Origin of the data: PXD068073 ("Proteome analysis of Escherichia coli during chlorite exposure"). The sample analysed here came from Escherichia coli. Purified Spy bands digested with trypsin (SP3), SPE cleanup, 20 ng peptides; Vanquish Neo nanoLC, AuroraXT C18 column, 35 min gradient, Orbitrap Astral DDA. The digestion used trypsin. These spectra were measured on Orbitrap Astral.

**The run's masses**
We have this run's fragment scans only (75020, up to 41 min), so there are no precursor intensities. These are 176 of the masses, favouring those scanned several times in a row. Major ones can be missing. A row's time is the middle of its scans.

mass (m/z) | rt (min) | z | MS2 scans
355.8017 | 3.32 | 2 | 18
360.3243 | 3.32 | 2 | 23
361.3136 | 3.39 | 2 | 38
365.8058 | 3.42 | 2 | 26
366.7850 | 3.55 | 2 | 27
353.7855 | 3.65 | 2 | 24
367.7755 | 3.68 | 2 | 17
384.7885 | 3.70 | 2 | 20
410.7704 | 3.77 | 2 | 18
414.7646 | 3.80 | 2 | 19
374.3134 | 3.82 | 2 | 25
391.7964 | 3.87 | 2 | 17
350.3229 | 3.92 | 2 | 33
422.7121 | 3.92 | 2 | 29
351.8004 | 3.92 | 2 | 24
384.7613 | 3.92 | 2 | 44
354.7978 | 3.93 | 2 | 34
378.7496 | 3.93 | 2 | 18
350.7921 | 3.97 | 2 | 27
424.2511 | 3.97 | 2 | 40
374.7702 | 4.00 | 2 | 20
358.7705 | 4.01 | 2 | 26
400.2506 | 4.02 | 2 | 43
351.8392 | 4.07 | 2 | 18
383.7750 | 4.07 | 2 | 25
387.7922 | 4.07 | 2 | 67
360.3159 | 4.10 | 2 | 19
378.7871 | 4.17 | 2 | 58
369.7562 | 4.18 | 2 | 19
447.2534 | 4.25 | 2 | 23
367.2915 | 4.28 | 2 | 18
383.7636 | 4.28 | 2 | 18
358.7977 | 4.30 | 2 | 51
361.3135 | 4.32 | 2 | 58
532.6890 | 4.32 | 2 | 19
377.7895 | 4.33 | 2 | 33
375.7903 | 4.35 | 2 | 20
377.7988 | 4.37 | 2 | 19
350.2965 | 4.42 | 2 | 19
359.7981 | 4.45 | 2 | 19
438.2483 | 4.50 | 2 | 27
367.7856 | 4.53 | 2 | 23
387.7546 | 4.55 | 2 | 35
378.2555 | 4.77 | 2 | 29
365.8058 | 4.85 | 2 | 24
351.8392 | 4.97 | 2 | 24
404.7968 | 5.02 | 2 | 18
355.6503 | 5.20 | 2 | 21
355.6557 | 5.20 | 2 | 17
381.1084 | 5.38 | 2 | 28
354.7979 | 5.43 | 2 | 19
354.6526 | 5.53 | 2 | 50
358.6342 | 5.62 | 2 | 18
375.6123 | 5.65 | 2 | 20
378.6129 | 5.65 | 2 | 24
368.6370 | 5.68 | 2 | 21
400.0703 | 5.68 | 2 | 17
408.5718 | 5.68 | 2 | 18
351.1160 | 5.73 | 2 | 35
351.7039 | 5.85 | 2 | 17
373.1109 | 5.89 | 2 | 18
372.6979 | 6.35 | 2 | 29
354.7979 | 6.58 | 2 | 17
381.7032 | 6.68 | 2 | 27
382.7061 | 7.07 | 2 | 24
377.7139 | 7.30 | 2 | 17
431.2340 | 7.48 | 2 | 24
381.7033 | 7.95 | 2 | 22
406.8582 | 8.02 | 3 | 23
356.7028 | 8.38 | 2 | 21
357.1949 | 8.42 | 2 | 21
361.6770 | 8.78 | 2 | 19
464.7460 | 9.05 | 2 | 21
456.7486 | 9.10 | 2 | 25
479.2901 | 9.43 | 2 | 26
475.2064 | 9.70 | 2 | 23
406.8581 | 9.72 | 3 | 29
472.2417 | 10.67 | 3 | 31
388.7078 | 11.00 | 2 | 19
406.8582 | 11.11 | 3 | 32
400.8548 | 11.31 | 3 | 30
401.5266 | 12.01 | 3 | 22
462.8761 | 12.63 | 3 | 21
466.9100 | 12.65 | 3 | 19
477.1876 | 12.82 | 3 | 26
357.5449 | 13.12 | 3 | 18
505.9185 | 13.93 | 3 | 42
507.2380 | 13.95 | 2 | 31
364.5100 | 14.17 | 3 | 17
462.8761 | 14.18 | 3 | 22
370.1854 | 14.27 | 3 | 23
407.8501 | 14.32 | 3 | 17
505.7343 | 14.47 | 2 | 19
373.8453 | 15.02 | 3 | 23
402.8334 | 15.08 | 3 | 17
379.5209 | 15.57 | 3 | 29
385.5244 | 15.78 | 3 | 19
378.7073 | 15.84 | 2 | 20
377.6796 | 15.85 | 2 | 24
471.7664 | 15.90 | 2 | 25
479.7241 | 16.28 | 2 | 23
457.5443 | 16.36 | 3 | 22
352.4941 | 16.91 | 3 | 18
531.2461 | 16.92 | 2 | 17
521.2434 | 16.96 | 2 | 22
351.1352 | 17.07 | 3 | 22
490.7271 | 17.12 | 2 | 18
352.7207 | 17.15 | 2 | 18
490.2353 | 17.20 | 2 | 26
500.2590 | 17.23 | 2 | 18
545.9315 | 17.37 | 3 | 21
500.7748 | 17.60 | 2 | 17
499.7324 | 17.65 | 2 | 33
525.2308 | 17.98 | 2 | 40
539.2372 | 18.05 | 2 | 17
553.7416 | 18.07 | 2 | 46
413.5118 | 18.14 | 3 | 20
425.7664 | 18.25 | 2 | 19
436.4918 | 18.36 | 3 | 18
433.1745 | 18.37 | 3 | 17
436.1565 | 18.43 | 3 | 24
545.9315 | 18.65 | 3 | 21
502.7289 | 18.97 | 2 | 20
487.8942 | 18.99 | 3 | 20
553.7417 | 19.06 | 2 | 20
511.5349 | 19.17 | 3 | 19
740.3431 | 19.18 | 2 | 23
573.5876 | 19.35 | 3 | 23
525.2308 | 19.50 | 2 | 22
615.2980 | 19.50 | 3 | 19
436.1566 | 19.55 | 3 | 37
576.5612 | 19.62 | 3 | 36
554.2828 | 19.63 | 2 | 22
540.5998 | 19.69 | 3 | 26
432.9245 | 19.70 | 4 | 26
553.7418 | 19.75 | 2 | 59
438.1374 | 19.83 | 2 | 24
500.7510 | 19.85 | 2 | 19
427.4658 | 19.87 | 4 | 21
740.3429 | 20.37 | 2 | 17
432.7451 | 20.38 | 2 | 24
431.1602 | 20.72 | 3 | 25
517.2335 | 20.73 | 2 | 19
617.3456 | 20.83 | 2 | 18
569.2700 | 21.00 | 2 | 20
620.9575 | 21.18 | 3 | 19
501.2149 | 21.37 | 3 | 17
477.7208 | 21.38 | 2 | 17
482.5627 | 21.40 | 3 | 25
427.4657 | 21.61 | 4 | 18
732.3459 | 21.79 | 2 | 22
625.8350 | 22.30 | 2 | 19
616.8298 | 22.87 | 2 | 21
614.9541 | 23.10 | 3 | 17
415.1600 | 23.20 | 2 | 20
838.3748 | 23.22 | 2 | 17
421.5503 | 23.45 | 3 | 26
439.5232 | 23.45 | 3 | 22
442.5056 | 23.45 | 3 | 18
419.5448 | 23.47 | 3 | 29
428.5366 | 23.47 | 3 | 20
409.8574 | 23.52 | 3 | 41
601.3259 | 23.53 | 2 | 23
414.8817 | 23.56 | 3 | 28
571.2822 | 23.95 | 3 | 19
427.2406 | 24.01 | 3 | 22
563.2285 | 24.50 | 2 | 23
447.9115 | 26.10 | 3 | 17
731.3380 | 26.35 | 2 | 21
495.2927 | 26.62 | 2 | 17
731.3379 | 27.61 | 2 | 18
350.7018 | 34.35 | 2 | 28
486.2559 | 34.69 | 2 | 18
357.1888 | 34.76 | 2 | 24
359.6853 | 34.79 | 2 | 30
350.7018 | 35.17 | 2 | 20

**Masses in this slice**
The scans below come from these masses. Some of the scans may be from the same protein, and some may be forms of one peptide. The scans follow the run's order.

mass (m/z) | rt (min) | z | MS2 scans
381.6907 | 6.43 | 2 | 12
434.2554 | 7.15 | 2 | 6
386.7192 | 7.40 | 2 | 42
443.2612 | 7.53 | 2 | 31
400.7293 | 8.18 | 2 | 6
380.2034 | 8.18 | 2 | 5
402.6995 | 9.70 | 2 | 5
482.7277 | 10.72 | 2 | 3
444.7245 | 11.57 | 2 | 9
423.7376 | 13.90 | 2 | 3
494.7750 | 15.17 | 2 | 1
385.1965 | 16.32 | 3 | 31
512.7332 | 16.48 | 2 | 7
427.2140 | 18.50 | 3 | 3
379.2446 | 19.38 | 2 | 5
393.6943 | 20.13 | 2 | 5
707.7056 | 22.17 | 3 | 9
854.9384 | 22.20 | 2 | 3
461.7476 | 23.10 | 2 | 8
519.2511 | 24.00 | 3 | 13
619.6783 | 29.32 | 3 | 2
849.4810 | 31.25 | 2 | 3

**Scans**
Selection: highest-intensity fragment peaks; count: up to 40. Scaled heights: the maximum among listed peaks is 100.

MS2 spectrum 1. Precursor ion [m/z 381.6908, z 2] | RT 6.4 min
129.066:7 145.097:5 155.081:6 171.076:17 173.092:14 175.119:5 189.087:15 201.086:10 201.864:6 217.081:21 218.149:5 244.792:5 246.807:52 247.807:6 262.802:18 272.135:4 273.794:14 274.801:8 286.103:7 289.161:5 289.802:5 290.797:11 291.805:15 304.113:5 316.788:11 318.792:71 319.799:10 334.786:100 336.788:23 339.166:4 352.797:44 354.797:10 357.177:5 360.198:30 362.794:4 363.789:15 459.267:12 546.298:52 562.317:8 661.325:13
Proposed peptide: TDSVANR
Reliability: secure, 99%
Peak annotations: y1 175.12 | a2 189.09 | b2 217.08 | y2-NH3 272.14 | b3-H2O 286.10 | y2 289.16 | b3 304.11 | y3 360.20 | y4 459.27 | y5 546.30 | y6 661.33

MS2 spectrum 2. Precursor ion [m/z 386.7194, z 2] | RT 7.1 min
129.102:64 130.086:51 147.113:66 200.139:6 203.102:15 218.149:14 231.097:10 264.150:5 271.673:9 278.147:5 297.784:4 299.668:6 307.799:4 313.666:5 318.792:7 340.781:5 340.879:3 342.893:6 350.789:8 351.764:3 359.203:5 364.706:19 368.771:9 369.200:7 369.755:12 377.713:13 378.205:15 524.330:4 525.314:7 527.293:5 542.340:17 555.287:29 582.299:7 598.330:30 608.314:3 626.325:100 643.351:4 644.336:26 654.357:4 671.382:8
Proposed peptide: TERPAAK
Reliability: probable, 90%
Peak annotations: y1-H2O 129.10 | y1-NH3 130.09 | y1 147.11 | y2-H2O 200.14 | a2 203.10 | y2 218.15 | b2 231.10 | y5++ 271.67 | b5++ 278.15 | b6++ 313.67 | a3 359.20 | parent-H2O++ 377.71 | parent-NH3++ 378.21 | y5-NH3 525.31 | a5 527.29 | y5 542.34 | b5 555.29 | a6 598.33 | b6-H2O 608.31 | b6 626.33 | y6-NH3 654.36 | y6 671.38

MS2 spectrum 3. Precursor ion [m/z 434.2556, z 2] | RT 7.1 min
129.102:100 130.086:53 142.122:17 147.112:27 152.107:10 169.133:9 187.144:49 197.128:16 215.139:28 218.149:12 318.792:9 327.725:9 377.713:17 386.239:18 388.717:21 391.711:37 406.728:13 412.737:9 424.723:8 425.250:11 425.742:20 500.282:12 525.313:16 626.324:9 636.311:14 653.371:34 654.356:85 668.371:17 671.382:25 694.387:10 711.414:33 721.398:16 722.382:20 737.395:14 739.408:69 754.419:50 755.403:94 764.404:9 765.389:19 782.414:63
Compared with scan 2, this peptide measures about 95.07 Da heavier. Shared peaks include that scan's y1, y2 and y6. Shifted by that mass: that scan's b6 to 721.40 (b7 here).
Proposed peptide: LT[-18.0106]ERPAAK
Reliability: favoured, 75%
Competing matches: LTE[-18.0106]RPAAK (outside chance, 10%)
Same sequence; the site is what is uncertain.
Peak annotations (first sequence): y1-H2O 129.10 | y1-NH3 130.09 | y1 147.11 | a2 169.13 | b2 197.13 | y2 218.15 | y7++ 377.71 | y4 386.24 | parent-H2O++ 425.25 | parent-NH3++ 425.74 | y5-NH3 525.31 | y6-H2O 653.37 | y6-NH3 654.36 | y6 671.38 | b7 721.40 | y7-NH3 737.40 | y7 754.42

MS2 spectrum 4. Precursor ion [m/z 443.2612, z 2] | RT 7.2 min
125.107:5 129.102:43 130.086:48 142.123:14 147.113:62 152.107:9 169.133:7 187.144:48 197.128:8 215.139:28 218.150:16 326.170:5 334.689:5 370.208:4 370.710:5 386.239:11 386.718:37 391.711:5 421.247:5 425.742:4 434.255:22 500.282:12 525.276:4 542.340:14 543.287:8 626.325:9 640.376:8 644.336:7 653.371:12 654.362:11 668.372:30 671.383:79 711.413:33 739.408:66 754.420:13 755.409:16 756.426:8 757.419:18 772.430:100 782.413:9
Compared with scan 2, the neutral mass is about 113.08 Da heavier. The peaks in common include scan 2's y1, y2, y5 and y6. Moved by the same mass, divided by the ion's charge: that scan's b5 to 668.37 (b6 here), b5++ to 334.69 (b6++ here), b6 to 739.41 (b7 here), b6++ to 370.21 (b7++ here).
Proposed peptide: LTERPAAK
Reliability: secure, 99%
Peak annotations: y1-H2O 129.10 | y1-NH3 130.09 | y1 147.11 | a2 187.14 | b2-H2O 197.13 | b2 215.14 | y2 218.15 | b3-H2O 326.17 | b6++ 334.69 | b7++ 370.21 | y4 386.24 | y7++ 386.72 | parent-H2O++ 434.26 | b4 500.28 | y5 542.34 | a6 640.38 | y6-H2O 653.37 | y6-NH3 654.36 | b6 668.37 | y6 671.38 | a7 711.41 | b7 739.41 | y7-H2O 754.42 | y7-NH3 755.41 | y7 772.43

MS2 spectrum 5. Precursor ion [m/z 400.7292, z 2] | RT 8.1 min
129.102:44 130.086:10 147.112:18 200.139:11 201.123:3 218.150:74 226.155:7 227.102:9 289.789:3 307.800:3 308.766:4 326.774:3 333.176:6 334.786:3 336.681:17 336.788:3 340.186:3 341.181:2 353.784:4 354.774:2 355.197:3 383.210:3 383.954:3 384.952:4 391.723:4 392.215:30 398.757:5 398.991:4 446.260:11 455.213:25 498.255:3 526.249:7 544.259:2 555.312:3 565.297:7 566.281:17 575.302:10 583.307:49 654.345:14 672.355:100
Proposed peptide: KPELDAK
Reliability: secure, 99%
Peak annotations: y1-H2O 129.10 | y1-NH3 130.09 | y1 147.11 | y2-H2O 200.14 | y2-NH3 201.12 | y2 218.15 | b2 226.16 | int PE 227.10 | y3 333.18 | y6++ 336.68 | int PEL 340.19 | b3 355.20 | parent-H2O++ 391.72 | parent-NH3++ 392.22 | y4 446.26 | int PELD 455.21 | int PELDA 526.25 | a5 555.31 | b5-H2O 565.30 | b5-NH3 566.28 | y5 575.30 | b5 583.31 | b6 654.35 | y6 672.36

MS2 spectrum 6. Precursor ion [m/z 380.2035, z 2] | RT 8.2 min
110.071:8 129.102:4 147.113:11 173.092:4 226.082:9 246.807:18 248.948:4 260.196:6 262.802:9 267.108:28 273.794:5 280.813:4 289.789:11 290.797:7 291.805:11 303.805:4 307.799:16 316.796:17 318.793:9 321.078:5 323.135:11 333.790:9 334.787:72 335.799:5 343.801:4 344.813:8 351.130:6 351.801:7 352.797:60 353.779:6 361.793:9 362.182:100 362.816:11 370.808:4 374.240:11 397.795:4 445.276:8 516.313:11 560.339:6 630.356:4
Proposed peptide: ENAANIK
Reliability: probable, 90%
Peak annotations: y1-H2O 129.10 | y1 147.11 | b2-H2O 226.08 | y2 260.20 | y3 374.24 | y4 445.28 | y5 516.31 | y6 630.36

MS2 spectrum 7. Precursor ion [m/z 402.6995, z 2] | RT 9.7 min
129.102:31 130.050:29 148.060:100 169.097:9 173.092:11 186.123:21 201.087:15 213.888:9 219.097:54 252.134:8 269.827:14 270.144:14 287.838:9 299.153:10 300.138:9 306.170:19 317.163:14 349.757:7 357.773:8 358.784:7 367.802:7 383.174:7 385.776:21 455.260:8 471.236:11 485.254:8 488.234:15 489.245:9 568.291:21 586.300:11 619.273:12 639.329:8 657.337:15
Proposed peptide: GKMPATAE
Reliability: secure, 99%
Peak annotations: y1-H2O 130.05 | y1 148.06 | b2-NH3 169.10 | int AT 173.09 | b2 186.12 | y2-H2O 201.09 | y2 219.10 | int PAT-H2O 252.13 | int PAT 270.14 | b3-H2O 299.15 | b3-NH3 300.14 | b3 317.16 | b5 485.25 | y5 488.23 | b6-H2O 568.29 | b6 586.30 | y6 619.27 | b7-H2O 639.33 | b7 657.34

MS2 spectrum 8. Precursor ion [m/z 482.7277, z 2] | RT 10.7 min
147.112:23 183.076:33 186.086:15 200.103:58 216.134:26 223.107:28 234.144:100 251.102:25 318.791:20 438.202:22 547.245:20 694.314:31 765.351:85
Proposed peptide: AQAFEQDR
Reliability: probable, 90%
Peak annotations: b2-NH3 183.08 | b2 200.10 | y7-H2O++ 438.20 | b5 547.25 | y5 694.31 | y6 765.35

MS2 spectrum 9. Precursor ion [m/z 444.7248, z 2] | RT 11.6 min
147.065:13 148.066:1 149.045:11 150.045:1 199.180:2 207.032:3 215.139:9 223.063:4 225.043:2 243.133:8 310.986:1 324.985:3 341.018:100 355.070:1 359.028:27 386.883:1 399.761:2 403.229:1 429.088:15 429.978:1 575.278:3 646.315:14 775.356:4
Proposed peptide: LEAGDEVR
Reliability: secure, 99%
Peak annotations: a2 215.14 | b2 243.13 | y3 403.23 | y5 575.28 | y6 646.32 | y7 775.36

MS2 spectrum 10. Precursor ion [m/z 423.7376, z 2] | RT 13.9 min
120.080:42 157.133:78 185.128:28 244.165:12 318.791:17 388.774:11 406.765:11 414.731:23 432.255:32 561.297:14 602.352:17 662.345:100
Proposed peptide: AITESGLR
Reliability: probable, 90%
Peak annotations: a2 157.13 | b2 185.13 | parent-H2O++ 414.73 | y4 432.26 | y5 561.30 | y6 662.35

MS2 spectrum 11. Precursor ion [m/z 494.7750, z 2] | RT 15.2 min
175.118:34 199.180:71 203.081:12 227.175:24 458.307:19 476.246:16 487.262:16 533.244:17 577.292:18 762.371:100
Proposed peptide: LLGQTSVDR
Reliability: secure, 99%
Peak annotations: y1 175.12 | a2 199.18 | b2 227.18 | y4 476.25 | y5 577.29 | y7 762.37

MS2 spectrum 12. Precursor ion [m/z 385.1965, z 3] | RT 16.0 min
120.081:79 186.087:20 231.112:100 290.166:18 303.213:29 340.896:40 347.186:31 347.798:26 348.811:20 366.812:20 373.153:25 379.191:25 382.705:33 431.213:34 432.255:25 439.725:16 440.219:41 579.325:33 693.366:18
Proposed peptide: QFNANFEKR
Reliability: secure, 99%
Peak annotations: imm(F) 120.08 | int NA 186.09 | y4++ 290.17 | y2 303.21 | y5++ 347.19 | b3-NH3 373.15 | parent-H2O+++ 379.19 | y6++ 382.71 | y7-NH3++ 431.21 | y3 432.26 | y7++ 439.73 | y4 579.33 | y5 693.37

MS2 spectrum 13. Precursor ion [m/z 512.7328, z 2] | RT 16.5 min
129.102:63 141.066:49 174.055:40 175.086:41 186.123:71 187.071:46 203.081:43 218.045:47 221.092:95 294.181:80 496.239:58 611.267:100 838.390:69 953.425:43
Proposed peptide: ADNLDSDFK
Reliability: secure, 99%
Peak annotations: y1-H2O 129.10 | b2 187.07 | y2 294.18 | y4 496.24 | y5 611.27 | y7 838.39 | y8 953.43

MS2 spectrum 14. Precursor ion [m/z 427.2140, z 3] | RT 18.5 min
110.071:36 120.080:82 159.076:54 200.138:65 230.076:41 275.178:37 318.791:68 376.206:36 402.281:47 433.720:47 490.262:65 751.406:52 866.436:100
Proposed peptide: ADNLDSDFKVR
Reliability: secure, 99%
Peak annotations: imm(F) 120.08 | a2 159.08 | int DN 230.08 | y4++ 275.18 | y6++ 376.21 | y3 402.28 | y7++ 433.72 | y8++ 490.26 | y6 751.41 | y7 866.44

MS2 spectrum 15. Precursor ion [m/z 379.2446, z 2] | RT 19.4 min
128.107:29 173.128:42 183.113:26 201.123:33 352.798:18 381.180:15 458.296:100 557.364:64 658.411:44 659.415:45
Proposed peptide: VTVPTLK
Reliability: secure, 98%
Peak annotations: a2 173.13 | b2-H2O 183.11 | b2 201.12 | y4 458.30 | y5 557.36 | y6 658.41

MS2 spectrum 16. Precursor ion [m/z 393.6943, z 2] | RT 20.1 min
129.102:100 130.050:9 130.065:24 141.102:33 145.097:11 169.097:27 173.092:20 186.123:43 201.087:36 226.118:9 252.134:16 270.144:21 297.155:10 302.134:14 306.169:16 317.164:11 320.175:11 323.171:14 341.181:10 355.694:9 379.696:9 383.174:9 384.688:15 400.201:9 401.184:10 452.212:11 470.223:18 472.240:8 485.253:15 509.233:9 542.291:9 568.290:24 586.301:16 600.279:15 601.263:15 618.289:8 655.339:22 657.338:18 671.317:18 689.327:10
Relative to scan 7, this peptide measures about 18.01 Da lighter. Shared peaks include scan 7's b2, b3, b5, b6 and b7. Shifted by that mass: that scan's y1 to 130.05, y2 to 201.09, y5 to 470.22, y6 to 601.26.
Proposed peptide: GKMPATAE[-18.0106]
Reliability: probable, 90%
Peak annotations: y1 130.05 | b2-NH3 169.10 | b2 186.12 | y2 201.09 | int PAT-H2O 252.13 | int PAT 270.14 | y3 302.13 | b3 317.16 | int PATA 341.18 | parent-H2O++ 384.69 | int MPAT 401.18 | y5-H2O 452.21 | y5 470.22 | b5 485.25 | b6-H2O 568.29 | b6 586.30 | y6 601.26 | b7 657.34

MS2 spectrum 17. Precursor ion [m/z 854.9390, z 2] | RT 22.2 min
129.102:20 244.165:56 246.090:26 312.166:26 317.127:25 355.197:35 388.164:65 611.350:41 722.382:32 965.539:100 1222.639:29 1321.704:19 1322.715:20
Proposed peptide: GGMAAVEQPEKPAAQPK
Reliability: probable, 90%
Peak annotations: y1-H2O 129.10 | y2 244.17 | b3 246.09 | b4 317.13 | y3-NH3 355.20 | b5 388.16 | y6 611.35 | y9 965.54 | y11 1222.64 | y12 1321.70 | y12 M+1 1322.72

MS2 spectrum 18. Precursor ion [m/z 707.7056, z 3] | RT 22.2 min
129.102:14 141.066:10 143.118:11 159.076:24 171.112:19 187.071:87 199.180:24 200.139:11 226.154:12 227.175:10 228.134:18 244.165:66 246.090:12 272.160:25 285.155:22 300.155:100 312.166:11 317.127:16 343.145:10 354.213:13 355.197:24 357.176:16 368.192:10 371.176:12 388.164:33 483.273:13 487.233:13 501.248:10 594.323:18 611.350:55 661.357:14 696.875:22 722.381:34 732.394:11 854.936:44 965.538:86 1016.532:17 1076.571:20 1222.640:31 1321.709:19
Against scan 17, the neutral mass is about 412.23 Da heavier. Shared peaks include scan 17's y2, y6, y9, y11 and y12.
Proposed peptide: GEILGGMAAVEQPEKPAAQPK
Reliability: secure, 99%
Peak annotations: y1-H2O 129.10 | int LG-CO 143.12 | a2 159.08 | int LG 171.11 | b2 187.07 | int IL-CO 199.18 | y2-H2O 226.15 | int IL 227.18 | int LGG 228.13 | y2 244.17 | int GGM 246.09 | a3 272.16 | b3 300.16 | int GGMA 317.13 | y3-H2O 354.21 | y3-NH3 355.20 | int VEQ 357.18 | int PAAQ 368.19 | y9++ 483.27 | y6-NH3 594.32 | y6 611.35 | y12++ 661.36 | y13++ 696.88 | y14++ 732.39 | y17++ 854.94 | y9 965.54 | y10-NH3 1076.57 | y11 1222.64 | y12 1321.71

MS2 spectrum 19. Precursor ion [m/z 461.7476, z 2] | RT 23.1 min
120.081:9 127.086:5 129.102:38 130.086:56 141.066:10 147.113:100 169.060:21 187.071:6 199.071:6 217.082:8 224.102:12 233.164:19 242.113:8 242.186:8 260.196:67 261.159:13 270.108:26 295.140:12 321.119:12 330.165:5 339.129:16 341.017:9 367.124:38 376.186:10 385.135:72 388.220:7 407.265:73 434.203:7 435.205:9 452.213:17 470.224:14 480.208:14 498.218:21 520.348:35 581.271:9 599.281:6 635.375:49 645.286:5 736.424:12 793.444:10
Proposed peptide: EGTDLFLK
Reliability: secure, 99%
Peak annotations: imm(F) 120.08 | y1-H2O 129.10 | y1-NH3 130.09 | y1 147.11 | b2-H2O 169.06 | b2 187.07 | int TD-H2O 199.07 | int TD 217.08 | int LF-CO 233.16 | y2-H2O 242.19 | y2 260.20 | int LF 261.16 | b3-H2O 270.11 | int TDL 330.17 | int DLF 376.19 | b4-H2O 385.14 | y7-H2O++ 388.22 | y3 407.27 | b5-H2O 498.22 | y4 520.35 | y5 635.38 | b6-H2O 645.29 | y6 736.42 | y7 793.44

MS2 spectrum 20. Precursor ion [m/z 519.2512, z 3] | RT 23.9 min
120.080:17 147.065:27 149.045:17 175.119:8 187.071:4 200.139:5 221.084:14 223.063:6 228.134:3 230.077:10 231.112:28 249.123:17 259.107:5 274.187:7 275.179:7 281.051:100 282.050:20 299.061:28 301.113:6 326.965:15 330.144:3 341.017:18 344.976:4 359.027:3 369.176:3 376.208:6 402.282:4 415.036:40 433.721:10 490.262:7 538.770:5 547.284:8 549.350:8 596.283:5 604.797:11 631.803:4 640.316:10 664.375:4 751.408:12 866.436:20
Relative to scan 14, this peptide measures about 276.11 Da heavier. Recurring here: that scan's y3, y4++, y6, y6++, y7, y7++ and y8++.
Proposed peptide: EFADNLDSDFKVR
Reliability: secure, 99%
Peak annotations: imm(F) 120.08 | y1 175.12 | a2 249.12 | b2-H2O 259.11 | y2 274.19 | y4++ 275.18 | int ADN 301.11 | b3-H2O 330.14 | y6++ 376.21 | y3 402.28 | y7++ 433.72 | y8++ 490.26 | y9-NH3++ 538.77 | y9++ 547.28 | y4 549.35 | y10-NH3++ 596.28 | y10++ 604.80 | y11-NH3++ 631.80 | y11++ 640.32 | y5 664.38 | y6 751.41 | y7 866.44

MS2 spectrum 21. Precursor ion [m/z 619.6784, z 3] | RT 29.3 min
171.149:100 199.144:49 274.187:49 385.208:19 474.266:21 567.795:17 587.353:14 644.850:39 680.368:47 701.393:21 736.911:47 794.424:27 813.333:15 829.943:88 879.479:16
Proposed peptide: unknown

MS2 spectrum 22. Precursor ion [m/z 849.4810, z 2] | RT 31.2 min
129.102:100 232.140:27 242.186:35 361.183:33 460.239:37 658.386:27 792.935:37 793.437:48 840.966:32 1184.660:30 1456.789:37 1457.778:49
Proposed peptide: LKGNTGENLLALLEGR
Reliability: probable, 90%
Peak annotations: y2 232.14 | b2 242.19 | y3 361.18 | y6 658.39 | y15++ 792.94 | y15++ M+1 793.44 | parent-NH3++ 840.97 | y11 1184.66

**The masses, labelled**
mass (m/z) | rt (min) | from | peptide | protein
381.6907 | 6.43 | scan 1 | TDSVANR | rplQ
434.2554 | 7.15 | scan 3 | LT[-18.0106]ERPAAK (site uncertain) | spy
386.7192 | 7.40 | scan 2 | TERPAAK | spy
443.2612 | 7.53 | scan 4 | LTERPAAK | spy
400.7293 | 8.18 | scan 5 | KPELDAK | rpsC
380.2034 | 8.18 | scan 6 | ENAANIK | tnaA
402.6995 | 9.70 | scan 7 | GKMPATAE | spy
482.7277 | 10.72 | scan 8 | AQAFEQDR | skp
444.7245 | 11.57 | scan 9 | LEAGDEVR | rluC
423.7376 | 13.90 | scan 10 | AITESGLR | lacI
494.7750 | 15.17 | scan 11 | LLGQTSVDR | lacI
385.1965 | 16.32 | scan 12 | QFNANFEKR | spy
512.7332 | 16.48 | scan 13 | ADNLDSDFK | rpsC
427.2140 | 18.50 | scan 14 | ADNLDSDFKVR | rpsC
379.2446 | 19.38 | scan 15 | VTVPTLK | cbpA
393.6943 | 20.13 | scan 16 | GKMPATAE[-18.0106] | spy
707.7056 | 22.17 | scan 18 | GEILGGMAAVEQPEKPAAQPK | rpsC
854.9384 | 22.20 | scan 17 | GGMAAVEQPEKPAAQPK | rpsC
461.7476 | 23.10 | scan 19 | EGTDLFLK | rpsD
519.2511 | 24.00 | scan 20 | EFADNLDSDFKVR | rpsC
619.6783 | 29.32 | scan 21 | no label | -
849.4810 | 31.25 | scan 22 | LKGNTGENLLALLEGR | rpsD

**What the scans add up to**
- Scans 2, 3, 4, 7, 12 and 16: 4 peptides of Periplasmic chaperone Spy (spy, P77754). These scans cover residues 137-161 of its 161 residues.
- Scans 5, 13, 14, 17, 18 and 20: 6 peptides of Small ribosomal subunit protein uS3 (rpsC, P0A7V5). These scans cover residues 28-40, 108-114 and 205-225 of its 233 residues.
- Scans 10 and 11: 2 peptides of Lactose operon repressor (lacI, P03023). These scans cover residues 256-263 and 295-303 of its 360 residues.
- Scans 19 and 22: 2 peptides of Small ribosomal subunit protein uS4 (rpsD, P0A7W0). These scans cover residues 15-22 and 82-97 of its 206 residues.